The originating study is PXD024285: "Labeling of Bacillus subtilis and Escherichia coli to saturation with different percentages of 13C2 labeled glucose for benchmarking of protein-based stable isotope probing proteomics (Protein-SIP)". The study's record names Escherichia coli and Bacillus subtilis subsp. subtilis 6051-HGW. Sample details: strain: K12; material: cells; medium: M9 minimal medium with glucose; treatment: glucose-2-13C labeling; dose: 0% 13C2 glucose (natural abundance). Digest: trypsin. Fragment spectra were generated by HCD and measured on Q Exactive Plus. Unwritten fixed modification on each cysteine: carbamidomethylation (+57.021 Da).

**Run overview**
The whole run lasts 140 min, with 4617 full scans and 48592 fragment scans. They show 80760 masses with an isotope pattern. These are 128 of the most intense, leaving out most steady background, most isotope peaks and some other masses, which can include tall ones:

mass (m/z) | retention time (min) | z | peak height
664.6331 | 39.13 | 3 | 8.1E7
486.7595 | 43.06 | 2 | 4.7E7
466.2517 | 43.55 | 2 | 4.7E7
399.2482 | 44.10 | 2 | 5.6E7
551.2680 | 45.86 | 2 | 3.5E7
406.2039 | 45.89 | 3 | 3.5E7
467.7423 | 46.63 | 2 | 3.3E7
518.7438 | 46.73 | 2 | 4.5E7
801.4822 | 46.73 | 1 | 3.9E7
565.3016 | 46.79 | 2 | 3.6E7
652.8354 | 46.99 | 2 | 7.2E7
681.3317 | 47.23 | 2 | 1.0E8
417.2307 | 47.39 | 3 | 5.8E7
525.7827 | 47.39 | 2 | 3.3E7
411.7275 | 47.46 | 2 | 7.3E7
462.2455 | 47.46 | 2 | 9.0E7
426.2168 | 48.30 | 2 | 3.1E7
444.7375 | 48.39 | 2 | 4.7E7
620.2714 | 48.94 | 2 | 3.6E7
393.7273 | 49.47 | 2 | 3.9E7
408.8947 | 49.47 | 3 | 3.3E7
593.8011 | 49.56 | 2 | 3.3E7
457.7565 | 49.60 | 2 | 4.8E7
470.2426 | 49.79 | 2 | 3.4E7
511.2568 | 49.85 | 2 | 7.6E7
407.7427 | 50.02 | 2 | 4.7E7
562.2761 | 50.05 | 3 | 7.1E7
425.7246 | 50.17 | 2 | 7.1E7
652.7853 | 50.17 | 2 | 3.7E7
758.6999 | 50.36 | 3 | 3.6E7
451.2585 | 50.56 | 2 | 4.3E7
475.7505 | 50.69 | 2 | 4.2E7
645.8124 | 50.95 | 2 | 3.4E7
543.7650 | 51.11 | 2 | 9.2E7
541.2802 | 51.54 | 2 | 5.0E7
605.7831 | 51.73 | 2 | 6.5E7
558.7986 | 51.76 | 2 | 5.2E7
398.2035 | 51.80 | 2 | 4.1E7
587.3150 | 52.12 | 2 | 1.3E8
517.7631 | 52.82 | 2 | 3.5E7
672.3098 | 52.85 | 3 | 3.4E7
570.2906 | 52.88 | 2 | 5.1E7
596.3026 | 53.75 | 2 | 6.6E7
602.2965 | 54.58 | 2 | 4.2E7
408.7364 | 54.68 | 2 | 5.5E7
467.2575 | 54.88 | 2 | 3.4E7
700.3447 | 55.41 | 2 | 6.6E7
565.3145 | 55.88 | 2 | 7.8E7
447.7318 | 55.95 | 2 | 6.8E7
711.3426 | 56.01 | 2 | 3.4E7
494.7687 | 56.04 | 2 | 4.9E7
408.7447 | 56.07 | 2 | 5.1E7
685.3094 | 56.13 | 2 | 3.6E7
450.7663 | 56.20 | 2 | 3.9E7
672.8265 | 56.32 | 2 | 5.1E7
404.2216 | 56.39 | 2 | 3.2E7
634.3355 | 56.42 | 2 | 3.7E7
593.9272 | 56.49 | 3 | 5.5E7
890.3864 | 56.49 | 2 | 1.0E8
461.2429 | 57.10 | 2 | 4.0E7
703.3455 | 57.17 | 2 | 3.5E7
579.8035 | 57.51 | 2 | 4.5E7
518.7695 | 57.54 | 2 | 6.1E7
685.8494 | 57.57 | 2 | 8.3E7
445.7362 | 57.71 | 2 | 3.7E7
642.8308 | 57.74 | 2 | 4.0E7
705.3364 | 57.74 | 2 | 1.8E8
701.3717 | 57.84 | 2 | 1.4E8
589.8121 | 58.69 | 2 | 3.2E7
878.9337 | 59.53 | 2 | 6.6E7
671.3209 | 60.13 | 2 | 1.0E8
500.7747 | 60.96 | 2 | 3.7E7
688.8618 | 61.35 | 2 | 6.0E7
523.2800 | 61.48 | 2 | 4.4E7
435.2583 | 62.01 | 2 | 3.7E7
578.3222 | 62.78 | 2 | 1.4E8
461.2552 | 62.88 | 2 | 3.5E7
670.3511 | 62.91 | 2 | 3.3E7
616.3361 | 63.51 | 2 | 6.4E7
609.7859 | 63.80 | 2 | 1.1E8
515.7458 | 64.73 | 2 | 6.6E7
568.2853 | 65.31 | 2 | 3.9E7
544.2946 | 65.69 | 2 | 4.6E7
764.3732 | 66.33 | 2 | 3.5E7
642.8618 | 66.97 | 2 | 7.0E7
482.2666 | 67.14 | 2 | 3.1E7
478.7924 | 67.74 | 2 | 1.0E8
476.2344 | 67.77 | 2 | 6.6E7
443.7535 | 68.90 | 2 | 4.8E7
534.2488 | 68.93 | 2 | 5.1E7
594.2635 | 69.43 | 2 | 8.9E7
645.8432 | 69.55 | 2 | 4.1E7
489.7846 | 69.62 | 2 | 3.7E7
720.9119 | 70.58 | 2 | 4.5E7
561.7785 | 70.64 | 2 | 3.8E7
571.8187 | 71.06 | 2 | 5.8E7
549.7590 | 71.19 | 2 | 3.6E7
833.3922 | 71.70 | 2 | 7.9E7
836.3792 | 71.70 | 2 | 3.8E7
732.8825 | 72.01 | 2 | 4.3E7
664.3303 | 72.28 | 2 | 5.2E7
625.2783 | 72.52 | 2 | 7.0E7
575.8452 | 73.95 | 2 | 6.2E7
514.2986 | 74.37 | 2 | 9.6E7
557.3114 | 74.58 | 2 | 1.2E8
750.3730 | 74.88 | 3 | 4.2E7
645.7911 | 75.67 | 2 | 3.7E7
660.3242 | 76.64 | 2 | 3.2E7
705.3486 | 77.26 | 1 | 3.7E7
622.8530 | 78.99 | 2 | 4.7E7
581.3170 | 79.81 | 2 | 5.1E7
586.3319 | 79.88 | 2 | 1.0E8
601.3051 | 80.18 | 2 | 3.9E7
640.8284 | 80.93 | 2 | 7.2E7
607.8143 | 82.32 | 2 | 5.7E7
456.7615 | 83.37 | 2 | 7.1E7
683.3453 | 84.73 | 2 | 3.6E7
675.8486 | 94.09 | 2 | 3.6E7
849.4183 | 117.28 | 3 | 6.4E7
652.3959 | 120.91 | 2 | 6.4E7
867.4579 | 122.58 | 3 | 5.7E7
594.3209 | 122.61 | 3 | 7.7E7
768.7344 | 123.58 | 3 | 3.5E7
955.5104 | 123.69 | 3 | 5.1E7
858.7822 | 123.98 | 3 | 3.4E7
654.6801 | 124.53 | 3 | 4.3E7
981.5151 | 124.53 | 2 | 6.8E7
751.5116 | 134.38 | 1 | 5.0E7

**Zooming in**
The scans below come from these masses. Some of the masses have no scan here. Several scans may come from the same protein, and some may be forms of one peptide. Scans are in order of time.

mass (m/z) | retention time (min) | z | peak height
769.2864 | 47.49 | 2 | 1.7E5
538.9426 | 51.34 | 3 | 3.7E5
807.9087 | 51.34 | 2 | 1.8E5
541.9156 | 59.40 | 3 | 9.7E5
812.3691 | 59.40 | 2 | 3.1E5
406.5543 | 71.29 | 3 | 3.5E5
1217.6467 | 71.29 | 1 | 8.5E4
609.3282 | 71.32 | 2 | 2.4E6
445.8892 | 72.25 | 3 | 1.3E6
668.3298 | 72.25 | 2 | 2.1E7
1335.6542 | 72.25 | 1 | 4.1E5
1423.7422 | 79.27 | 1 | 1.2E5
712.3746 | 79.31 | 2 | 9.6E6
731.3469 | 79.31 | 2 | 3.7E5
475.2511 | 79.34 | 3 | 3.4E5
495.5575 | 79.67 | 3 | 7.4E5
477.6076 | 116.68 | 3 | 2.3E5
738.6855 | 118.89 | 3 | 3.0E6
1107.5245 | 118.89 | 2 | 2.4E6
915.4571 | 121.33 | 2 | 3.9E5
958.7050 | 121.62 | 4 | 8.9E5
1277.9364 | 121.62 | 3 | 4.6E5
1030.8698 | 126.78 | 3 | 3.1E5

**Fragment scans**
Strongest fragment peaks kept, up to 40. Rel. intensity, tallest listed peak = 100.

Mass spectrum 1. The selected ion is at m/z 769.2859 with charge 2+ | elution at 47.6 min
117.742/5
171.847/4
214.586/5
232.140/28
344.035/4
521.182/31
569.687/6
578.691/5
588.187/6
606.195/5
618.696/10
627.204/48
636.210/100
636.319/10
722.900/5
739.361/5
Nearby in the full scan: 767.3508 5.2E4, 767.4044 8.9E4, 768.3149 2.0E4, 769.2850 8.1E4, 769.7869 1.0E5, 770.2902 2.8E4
Fragment assignments: no assignments
ID: no confident match

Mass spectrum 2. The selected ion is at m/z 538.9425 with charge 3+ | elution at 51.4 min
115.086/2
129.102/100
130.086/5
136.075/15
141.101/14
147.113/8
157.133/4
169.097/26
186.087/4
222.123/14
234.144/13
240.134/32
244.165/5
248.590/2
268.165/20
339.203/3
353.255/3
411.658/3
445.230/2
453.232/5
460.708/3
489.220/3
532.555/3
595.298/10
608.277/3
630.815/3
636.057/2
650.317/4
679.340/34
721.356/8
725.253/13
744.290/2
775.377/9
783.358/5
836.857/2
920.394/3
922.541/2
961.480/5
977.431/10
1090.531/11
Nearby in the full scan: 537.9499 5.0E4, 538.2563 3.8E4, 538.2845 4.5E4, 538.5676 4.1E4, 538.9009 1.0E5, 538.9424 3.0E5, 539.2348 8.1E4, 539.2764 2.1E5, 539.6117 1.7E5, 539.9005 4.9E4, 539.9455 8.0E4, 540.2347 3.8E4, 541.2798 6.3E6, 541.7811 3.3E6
Fragment assignments: y1 +K (147.113); y2 +S (234.144); y7 (783.358); y8^2 +H (460.708); y9 +G (977.431); y9^2 (489.220); y10 +L (1090.531); y11^2 +V (595.298); y12^2 +A (630.815); y13^2 +P (679.340); y13^3 (453.232); y1-H2O (129.102); y1-NH3 (130.086); y6-H2O (650.317); b2-H2O (240.134); b3-H2O^2 (169.097); b7-H2O^2 (339.203); int(PAV) (268.165); Imm-Y (136.075)
ID: EKPAVLGHDEAAYSK - very high
From: Peptidoglycan-associated lipoprotein (pal, P0A913)

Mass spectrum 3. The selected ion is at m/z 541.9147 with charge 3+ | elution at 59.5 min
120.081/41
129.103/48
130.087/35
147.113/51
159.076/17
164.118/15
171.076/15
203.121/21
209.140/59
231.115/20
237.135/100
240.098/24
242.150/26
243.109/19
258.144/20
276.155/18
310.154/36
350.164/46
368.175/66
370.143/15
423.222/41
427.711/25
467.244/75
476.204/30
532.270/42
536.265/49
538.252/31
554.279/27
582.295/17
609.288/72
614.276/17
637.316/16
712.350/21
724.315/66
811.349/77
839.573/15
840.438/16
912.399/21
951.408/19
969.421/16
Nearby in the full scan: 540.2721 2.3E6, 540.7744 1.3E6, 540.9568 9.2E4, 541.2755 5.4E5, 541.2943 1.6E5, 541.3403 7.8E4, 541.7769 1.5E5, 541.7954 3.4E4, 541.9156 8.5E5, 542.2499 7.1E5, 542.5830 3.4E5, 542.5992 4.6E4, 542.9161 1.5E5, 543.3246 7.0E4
Fragment assignments: y1 +K (147.113); y2 +E (276.155); y3 +F (423.222); y4 +D (538.252); y5 +A (609.288); y6 +D (724.315); y7 +S (811.349); y8 +T (912.399); y9 +G (969.421); b2 +HV (237.135); b3 +M (368.175); b4 +V (467.244); b5 +S (554.279); b7 +TG (712.350); y1-H2O (129.103); y1-NH3 (130.087); y2-H2O (258.144); y9-H2O (951.408); y9-H2O^2 (476.204); b3-H2O (350.164); b5-H2O (536.265); b6-H2O (637.316); a2 (209.140); int(TG) (159.076); int(VM-CO) (203.121); int(VM) (231.115); Imm-F (120.081)
ID: HVMVSTGTSDADFEK - very high
From: GMP reductase (guaC, P60560)

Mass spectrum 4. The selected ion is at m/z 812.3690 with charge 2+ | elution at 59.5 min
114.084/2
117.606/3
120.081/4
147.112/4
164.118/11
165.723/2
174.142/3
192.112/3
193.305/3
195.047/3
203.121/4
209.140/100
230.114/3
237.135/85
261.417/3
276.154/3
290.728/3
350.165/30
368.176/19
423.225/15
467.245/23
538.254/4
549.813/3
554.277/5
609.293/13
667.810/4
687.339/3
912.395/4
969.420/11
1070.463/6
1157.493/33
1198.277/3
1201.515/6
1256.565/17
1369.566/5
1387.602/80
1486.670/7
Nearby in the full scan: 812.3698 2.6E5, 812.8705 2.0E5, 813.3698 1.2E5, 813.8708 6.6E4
Same neutral mass as scan 3, at another charge and at about the same time. The peaks in common include that scan's b5, y1, y2, y3, y4, y5, y8 and y9.
Fragment assignments: y1 +K (147.112); y2 +E (276.154); y3 +F (423.225); y4 +D (538.254); y5 +A (609.293); y8 +TSD (912.395); y9 +G (969.420); y10 +T (1070.463); y11 +S (1157.493); y12 +V (1256.565); y13 +M (1387.602); y14 +V (1486.670); b2 +HV (237.135); b3 +M (368.176); b4 +V (467.245); b5 +S (554.277); b12 (1201.515); b3-H2O (350.165); a2 (209.140); Imm-F (120.081)
ID: HVMVSTGTSDADFEK - very high
From: GMP reductase (guaC, P60560)

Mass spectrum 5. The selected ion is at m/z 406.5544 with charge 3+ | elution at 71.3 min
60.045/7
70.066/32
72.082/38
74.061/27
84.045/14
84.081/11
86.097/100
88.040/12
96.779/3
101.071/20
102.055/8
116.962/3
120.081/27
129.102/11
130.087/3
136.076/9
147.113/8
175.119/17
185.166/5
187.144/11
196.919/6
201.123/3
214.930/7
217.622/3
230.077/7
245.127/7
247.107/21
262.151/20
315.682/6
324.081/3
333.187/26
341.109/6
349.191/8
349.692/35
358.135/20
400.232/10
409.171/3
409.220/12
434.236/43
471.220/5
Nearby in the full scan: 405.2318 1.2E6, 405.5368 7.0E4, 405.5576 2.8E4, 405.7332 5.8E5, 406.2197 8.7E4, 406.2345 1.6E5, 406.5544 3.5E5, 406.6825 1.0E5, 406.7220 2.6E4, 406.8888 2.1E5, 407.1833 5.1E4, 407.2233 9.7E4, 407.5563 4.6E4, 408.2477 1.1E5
Fragment assignments: y1 +R (175.119); y2 +S (262.151); y3 +A (333.187); y4 +T (434.236); y4^2 (217.622); b2 +DN (230.077); b3 +Q (358.135); b4 +I (471.220); y2-NH3 (245.127); y6-H2O^2 (315.682); b3-NH3 (341.109); a1 (88.040); int(VT) (201.123); Imm-S (60.045); Imm-V (72.082); Imm-T (74.061); Imm-Q-NH3 (84.045); Imm-L/I (86.097); Imm-Q (101.071)
ID: DNQIVTLTASR - very high
From: Uncharacterized lipoprotein YajG (yajG, P0ADA5)

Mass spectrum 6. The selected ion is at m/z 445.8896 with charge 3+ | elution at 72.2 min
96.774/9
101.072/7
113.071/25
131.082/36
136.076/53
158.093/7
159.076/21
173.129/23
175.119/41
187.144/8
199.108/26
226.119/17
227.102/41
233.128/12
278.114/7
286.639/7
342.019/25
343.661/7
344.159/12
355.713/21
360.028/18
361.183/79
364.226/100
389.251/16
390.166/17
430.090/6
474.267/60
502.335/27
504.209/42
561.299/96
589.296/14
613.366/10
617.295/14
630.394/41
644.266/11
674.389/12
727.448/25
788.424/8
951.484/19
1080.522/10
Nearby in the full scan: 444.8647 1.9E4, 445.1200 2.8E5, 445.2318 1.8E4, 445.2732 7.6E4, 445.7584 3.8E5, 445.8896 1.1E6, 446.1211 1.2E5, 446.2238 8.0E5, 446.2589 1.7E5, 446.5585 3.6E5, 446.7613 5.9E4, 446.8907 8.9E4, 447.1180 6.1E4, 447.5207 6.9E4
Fragment assignments: y1 +R (175.119); y3 +GE (361.183); y4 +L (474.267); y5 +S (561.299); y6 +I (674.389); y7 +N (788.424); y8 +Y (951.484); y9 +E (1080.522); y10^2 +P (589.296); b2 +GT (159.076); y1-NH3 (158.093); y3-NH3 (344.159); b6-H2O (644.266); a2 (131.082); int(TP) (199.108); int(PE) (227.102); int(YN) (278.114); int(PEY) (390.166); int(PEYN) (504.209); int(PEYNI) (617.295); Imm-Y (136.076)
ID: GTPEYNISLGER - very high
From: Peptidoglycan-associated lipoprotein (pal, P0A913)

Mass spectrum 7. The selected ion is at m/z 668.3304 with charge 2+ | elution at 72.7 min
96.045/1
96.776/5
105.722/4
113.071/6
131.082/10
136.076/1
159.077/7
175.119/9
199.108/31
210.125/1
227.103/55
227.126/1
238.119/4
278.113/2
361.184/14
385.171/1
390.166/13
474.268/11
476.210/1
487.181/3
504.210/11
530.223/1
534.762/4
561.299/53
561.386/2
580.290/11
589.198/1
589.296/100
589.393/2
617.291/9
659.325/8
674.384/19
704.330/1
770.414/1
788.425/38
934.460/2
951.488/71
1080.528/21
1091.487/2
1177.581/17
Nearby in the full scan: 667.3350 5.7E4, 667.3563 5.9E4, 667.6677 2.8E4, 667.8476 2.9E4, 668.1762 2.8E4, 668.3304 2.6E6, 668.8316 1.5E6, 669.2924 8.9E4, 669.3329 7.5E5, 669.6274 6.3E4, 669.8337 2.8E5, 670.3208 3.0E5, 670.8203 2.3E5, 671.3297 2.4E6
The same neutral mass as scan 6, in a different charge state. Shared peaks include that scan's y3, y4, y5, y6, y7, y8, y9 and y10^2.
Fragment assignments: y1 +R (175.119); y3 +GE (361.184); y4 +L (474.268); y5 +S (561.299); y6 +I (674.384); y7 +N (788.425); y8 +Y (951.488); y9 +E (1080.528); y10 +P (1177.581); y10^2 (589.296); b2 +GT (159.077); b4 +PE (385.171); y7-H2O (770.414); y8-NH3 (934.460); y10-H2O^2 (580.290); b3-H2O (238.119); b5-H2O (530.223); a2 (131.082); parent-H2O^2 (659.325); int(TP) (199.108); int(PE) (227.103); int(YN) (278.113); int(PEY) (390.166); int(PEYN) (504.210); int(PEYNI) (617.291); int(PEYNIS) (704.330); Imm-Y (136.076)
ID: GTPEYNISLGER - very high
From: Peptidoglycan-associated lipoprotein (pal, P0A913)

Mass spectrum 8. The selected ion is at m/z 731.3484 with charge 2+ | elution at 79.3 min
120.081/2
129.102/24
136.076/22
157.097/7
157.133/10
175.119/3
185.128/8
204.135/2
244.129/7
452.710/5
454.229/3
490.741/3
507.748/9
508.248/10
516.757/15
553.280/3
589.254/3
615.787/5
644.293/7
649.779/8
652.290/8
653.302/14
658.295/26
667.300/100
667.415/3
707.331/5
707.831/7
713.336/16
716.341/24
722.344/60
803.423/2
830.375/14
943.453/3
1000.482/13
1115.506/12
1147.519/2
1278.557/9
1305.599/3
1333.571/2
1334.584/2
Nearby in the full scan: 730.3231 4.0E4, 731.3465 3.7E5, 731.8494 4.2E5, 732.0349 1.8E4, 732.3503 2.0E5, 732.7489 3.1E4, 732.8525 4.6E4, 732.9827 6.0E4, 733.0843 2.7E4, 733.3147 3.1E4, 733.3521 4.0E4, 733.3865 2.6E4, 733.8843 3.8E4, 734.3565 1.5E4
Fragment assignments: y2 +GK (204.135); y4 +SY (454.229); y10 (1147.519); y12 +SA (1305.599); y12^2 (653.302); b2 +GV (157.097); b3 +S (244.129); y12-H2O^2 (644.293); a2 (129.102); parent-H2O^2 (722.344); Imm-Y (136.076)
ID: GVSADQISIVSYGK and a calcium ion in place of two protons (+37.947 Da), position not fixed by the fragments - low
From: Peptidoglycan-associated lipoprotein (pal, P0A913), if the peptide is right

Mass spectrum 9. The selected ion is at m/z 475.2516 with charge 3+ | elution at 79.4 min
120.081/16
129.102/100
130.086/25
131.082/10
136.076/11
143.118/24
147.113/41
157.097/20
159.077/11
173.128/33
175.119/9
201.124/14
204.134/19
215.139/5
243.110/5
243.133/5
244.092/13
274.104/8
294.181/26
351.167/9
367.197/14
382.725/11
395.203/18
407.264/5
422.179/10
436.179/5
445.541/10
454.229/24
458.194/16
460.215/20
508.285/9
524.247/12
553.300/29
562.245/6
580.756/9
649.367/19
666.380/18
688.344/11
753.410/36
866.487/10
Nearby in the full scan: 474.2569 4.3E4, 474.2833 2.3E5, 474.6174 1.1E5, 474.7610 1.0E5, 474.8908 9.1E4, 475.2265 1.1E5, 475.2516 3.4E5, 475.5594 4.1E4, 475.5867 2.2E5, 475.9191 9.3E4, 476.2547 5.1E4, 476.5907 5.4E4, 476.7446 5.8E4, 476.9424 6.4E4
Fragment assignments: y1 +K (147.113); y2 +G (204.134); y3 +Y (367.197); y4 +S (454.229); y5 +V (553.300); y6 +I (666.380); y7 +S (753.410); b2 +GV (157.097); y1-NH3 (130.086); a2 (129.102); int(SA-CO) (131.082); int(SA) (159.077); int(IS-CO) (173.128); int(IS) (201.124); int(DQ) (244.092); int(SAD) (274.104); Imm-Y (136.076)
ID: GVSADQISIVSYGK - very high
From: Peptidoglycan-associated lipoprotein (pal, P0A913)

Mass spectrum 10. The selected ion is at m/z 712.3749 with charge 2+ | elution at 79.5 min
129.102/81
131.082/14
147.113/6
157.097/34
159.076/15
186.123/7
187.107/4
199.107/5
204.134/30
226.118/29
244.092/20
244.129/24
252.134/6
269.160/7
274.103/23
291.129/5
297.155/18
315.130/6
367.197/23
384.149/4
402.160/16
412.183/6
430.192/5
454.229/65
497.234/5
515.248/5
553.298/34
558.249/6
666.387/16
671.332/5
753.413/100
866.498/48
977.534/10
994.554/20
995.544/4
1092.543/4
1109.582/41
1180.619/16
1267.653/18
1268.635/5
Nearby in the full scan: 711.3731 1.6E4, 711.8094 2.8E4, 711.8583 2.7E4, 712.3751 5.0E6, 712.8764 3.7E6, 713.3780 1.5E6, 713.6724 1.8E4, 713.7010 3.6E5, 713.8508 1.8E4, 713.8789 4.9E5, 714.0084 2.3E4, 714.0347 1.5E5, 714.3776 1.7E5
Same neutral mass as scan 9, in a different charge state and at about the same time. The peaks in common include scan 9's b2, y1, y2, y3, y4, y5, y6 and y7.
Fragment assignments: y1 +K (147.113); y2 +G (204.134); y3 +Y (367.197); y4 +S (454.229); y5 +V (553.298); y6 +I (666.387); y7 +S (753.413); y8 +I (866.498); y9 +Q (994.554); y10 +D (1109.582); y11 +A (1180.619); y12 +S (1267.653); b2 +GV (157.097); b3 +S (244.129); b5 +AD (430.192); b6 +Q (558.249); b7 +I (671.332); y2-H2O (186.123); y2-NH3 (187.107); y9-NH3 (977.534); b3-H2O (226.118); b4-H2O (297.155); b5-H2O (412.183); a2 (129.102); int(SA-CO) (131.082); int(SA) (159.076); int(DQ) (244.092); int(SAD) (274.103); int(ADQ) (315.130); int(SADQ) (402.160)
ID: GVSADQISIVSYGK - very high
From: Peptidoglycan-associated lipoprotein (pal, P0A913)

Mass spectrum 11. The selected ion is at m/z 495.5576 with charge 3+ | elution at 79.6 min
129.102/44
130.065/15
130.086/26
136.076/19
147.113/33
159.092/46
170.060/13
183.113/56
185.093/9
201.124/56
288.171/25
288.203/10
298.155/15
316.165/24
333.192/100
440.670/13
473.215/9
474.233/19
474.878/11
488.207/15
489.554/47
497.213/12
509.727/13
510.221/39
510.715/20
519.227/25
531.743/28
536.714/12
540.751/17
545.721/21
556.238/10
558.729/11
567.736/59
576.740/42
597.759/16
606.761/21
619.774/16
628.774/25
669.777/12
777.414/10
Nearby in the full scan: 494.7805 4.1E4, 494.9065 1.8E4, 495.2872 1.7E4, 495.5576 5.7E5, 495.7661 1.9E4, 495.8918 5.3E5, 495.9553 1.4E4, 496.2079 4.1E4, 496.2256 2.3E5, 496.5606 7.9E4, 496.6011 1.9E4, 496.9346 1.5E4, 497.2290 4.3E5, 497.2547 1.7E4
Fragment assignments: y1 +K (147.113); y2 +W (333.192); y11^2 (628.774); y1-H2O (129.102); y1-NH3 (130.086); y2-NH3 (316.165); y11-H2O^2 (619.774); a2 (201.124); parent-H2O^3 (489.554); Imm-W (159.092)
ID: EVTTTPLAADDWK with a calcium ion in place of two protons (+37.947 Da) (unlocalised) - low
From: Adenylosuccinate synthetase (purA, P0A7D6), if the peptide is right

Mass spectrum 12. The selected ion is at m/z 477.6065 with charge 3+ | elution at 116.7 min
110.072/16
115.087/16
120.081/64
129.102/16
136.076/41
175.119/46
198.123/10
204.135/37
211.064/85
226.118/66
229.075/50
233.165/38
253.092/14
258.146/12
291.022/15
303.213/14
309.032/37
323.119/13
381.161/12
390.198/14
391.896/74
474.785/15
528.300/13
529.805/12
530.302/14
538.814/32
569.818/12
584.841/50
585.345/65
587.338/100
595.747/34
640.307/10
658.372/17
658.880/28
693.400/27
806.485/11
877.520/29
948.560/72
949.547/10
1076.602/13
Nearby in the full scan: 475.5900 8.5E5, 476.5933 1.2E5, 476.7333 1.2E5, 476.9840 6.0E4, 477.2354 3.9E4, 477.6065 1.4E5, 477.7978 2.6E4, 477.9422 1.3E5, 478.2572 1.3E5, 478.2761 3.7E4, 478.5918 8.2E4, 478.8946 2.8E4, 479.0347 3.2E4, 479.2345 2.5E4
Fragment assignments: y1 +R (175.119); y2 +K (303.213); y5 +NYI (693.400); y6 +L (806.485); y7 +A (877.520); y8 +A (948.560); y8^2 (474.785); y9 +Q (1076.602); y9^2 (538.814); y10^2 +P (587.338); y10^3 (391.896); b3 +SGL (258.146); y9-NH3^2 (530.302); Imm-Y (136.076)
ID: SGLPQAALNYIKR - very high
From: Adenylosuccinate synthetase (purA, P0A7D6)

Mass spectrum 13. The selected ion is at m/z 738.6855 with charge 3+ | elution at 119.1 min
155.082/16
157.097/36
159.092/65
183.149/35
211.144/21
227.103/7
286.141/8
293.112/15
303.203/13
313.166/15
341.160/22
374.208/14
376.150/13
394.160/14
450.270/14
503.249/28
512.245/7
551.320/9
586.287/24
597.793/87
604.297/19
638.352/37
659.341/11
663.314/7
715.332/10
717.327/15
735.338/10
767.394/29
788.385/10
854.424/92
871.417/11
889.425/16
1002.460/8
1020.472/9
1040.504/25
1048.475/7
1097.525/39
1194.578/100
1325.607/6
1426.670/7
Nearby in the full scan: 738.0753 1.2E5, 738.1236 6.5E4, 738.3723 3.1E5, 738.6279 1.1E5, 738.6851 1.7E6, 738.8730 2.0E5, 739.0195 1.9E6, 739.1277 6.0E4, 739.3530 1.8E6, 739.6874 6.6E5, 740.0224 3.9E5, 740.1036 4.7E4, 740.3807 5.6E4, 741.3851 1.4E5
Fragment assignments: y3 +GVK (303.203); y4 +F (450.270); y5 +T (551.320); y6 +S (638.352); y7 +E (767.394); y8 +S (854.424); y9 +W (1040.504); y10 +G (1097.525); y11 +P (1194.578); y11^2 (597.793); y12 +M (1325.607); y12^2 (663.314); y13 +T (1426.670); b2 +GV (157.097); b3 +E (286.141); b6 +PIY (659.341); b7 +E (788.385); b8 +T (889.425); b9 +M (1020.472); y9-NH3^2 (512.245); b8-H2O (871.417); b9-H2O (1002.460); int(PG) (155.082); int(PI-CO) (183.149); int(PI) (211.144); int(EP) (227.103); int(YE) (293.112); int(PGW) (341.160); int(PIY) (374.208); int(YET-H2O) (376.150); int(YET) (394.160); int(EPIY) (503.249); int(PIYET) (604.297); int(PIYETM) (735.338); Imm-W (159.092)
ID: GVEPIYETMPGWSESTFGVK - very high
From: Adenylosuccinate synthetase (purA, P0A7D6)

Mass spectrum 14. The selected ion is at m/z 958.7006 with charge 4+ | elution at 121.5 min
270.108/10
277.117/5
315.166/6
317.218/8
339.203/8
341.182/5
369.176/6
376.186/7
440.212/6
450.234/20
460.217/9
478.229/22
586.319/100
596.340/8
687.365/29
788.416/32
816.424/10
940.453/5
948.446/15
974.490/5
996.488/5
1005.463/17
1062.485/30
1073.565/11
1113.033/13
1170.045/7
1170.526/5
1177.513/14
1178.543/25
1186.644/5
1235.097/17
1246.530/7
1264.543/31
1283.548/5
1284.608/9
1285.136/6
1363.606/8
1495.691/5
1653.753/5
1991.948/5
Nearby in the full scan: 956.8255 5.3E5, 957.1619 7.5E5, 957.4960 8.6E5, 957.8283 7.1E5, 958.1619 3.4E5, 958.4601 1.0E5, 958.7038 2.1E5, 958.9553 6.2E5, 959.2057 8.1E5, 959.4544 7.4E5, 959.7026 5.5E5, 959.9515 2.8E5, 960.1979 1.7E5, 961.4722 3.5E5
Fragment assignments: y3 +VAK (317.218); y6 +PGD (586.319); y7 +T (687.365); y8 +T (788.416); y9 +C (948.446); y10 +G (1005.463); y11 +G (1062.485); y12 +D (1177.513); y13 +S (1264.543); y14 +V (1363.606); b4 (315.166); b5 +Y (478.229); b8 +PQL (816.424); b10 +SA (974.490); b11 +V (1073.565); b12 +I (1186.644); b23^2 (1113.033); b25^2 +MI (1235.097); y13-H2O (1246.530); y25-NH3^2 (1170.526); b5-H2O (460.217); b24-NH3^2 (1170.045); a5 (450.234); int(PGD) (270.108); int(PQL) (339.203); int(PGDV) (369.176); int(PGDVA) (440.212); int(PQLSAV) (596.340)
ID: TGVGYPQLSAVIECADAAHGLGGMIVSDGGCTTPGDVAK - high
From: GMP reductase (guaC, P60560)

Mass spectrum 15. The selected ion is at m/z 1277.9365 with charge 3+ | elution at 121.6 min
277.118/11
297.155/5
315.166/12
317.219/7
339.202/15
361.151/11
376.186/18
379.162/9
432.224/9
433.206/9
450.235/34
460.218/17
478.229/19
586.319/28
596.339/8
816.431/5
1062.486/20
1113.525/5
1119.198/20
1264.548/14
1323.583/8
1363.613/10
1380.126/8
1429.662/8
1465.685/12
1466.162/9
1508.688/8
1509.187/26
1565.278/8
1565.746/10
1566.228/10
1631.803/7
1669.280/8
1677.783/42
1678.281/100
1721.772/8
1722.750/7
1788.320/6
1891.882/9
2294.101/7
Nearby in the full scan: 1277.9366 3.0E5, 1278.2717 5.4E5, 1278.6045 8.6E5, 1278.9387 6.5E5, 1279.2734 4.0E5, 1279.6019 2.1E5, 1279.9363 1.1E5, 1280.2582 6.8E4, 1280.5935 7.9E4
Same neutral mass as scan 14, at another charge and at about the same time. Shared peaks include that scan's b4, b5, b8, y3, y6, y11, y13 and y14.
Fragment assignments: y3 +VAK (317.219); y6 +PGD (586.319); y11 (1062.486); y13 +SD (1264.548); y14 +V (1363.613); y18 (1721.772); y20 +GL (1891.882); y27^2 (1323.583); y28^2 +I (1380.126); y29^2 +V (1429.662); y31^2 +SA (1508.688); y34^2 +PQL (1677.783); b4 (315.166); b5 +Y (478.229); b8 +PQL (816.431); y34-NH3^2 (1669.280); b4-H2O (297.155); b5-H2O (460.218); a5 (450.235); int(PQL) (339.202); int(PQLSAV) (596.339); y31^2 iso1 (1509.187); y34^2 iso1 (1678.281)
ID: TGVGYPQLSAVIECADAAHGLGGMIVSDGGCTTPGDVAK - high
From: GMP reductase (guaC, P60560)

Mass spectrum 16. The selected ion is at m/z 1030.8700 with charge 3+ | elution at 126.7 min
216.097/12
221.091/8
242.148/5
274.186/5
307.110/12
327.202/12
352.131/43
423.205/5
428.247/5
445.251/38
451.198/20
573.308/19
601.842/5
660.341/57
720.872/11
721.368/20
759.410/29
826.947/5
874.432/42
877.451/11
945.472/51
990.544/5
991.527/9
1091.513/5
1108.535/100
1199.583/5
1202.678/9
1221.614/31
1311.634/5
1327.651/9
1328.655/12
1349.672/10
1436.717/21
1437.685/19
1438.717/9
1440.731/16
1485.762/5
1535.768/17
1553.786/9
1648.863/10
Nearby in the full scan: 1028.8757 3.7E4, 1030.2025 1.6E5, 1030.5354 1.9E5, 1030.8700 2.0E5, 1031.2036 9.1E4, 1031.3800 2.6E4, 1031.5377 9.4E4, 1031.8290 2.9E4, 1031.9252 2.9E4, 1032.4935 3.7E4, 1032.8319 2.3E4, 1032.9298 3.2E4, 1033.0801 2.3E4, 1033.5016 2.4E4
Fragment assignments: y2 +VR (274.186); y4 +GN (445.251); y5 +Q (573.308); y6 +S (660.341); y7 +V (759.410); y8 +D (874.432); y9 +A (945.472); y10 +Y (1108.535); y11 +L (1221.614); y12 +Q (1349.672); y13 +S (1436.717); y14 +V (1535.768); y15 +I (1648.863); b2 +GY (221.091); b3 +M (352.131); b4 +V (451.198); b12 (1199.583); b13 +Q (1327.651); b14 +I (1440.731); y10-NH3 (1091.513); a4 (423.205); int(SQ) (216.097); int(LQ) (242.148); int(VNL) (327.202); int(IVSQ) (428.247); b13 iso1 (1328.655)
ID: GYMVGPNGPVNLQIIVSQLYADVSQGNVR at M+2 - very high
From: Uncharacterized lipoprotein YajG (yajG, P0ADA5)

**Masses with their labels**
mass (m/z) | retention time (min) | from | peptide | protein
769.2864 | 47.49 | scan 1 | unknown | -
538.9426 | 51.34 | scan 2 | EKPAVLGHDEAAYSK | pal
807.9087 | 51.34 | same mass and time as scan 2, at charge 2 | EKPAVLGHDEAAYSK | pal
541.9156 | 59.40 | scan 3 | HVMVSTGTSDADFEK | guaC
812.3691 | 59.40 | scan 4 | HVMVSTGTSDADFEK | guaC
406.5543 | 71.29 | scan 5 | DNQIVTLTASR | yajG
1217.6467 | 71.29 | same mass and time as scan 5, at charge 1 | DNQIVTLTASR | yajG
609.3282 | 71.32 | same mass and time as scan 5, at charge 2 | DNQIVTLTASR | yajG
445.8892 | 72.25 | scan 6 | GTPEYNISLGER | pal
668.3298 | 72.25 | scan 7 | GTPEYNISLGER | pal
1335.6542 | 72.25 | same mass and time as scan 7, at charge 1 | GTPEYNISLGER | pal
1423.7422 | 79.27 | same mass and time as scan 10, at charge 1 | GVSADQISIVSYGK | pal
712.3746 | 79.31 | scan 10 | GVSADQISIVSYGK | pal
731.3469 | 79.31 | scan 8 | GVSADQISIVSYGK with a calcium ion in place of two protons (+37.947 Da) (unlocalised) (only a guess) | pal, if the peptide is right
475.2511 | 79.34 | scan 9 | GVSADQISIVSYGK | pal
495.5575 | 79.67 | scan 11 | EVTTTPLAADDWK plus a calcium ion in place of two protons (+37.947 Da), site not determined (only a guess) | purA, if the peptide is right
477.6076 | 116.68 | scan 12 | SGLPQAALNYIKR | purA
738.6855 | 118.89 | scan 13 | GVEPIYETMPGWSESTFGVK | purA
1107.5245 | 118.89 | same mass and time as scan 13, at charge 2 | GVEPIYETMPGWSESTFGVK | purA
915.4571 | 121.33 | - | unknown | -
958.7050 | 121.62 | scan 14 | TGVGYPQLSAVIECADAAHGLGGMIVSDGGCTTPGDVAK | guaC
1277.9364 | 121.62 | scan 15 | TGVGYPQLSAVIECADAAHGLGGMIVSDGGCTTPGDVAK | guaC
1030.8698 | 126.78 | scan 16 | GYMVGPNGPVNLQIIVSQLYADVSQGNVR at M+2 | yajG

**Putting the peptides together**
- Scans 2, 6, 7, 9 and 10: 3 peptides of Peptidoglycan-associated lipoprotein (pal, P0A913). These scans cover residues 113-124 and 137-165 of its 173 residues. Scan 8 may belong here too.
- Scans 3, 4, 14 and 15: 2 peptides of GMP reductase (guaC, P60560). These scans cover residues 98-112 and 192-230 of its 347 residues.
- Scans 5 and 16: 2 peptides of Uncharacterized lipoprotein YajG (yajG, P0ADA5). These scans cover residues 64-74 and 92-120 of its 192 residues.
- Scans 12 and 13: 2 peptides of Adenylosuccinate synthetase (purA, P0A7D6). These scans cover residues 368-387 and 390-402 of its 432 residues. Scan 11 may belong here too.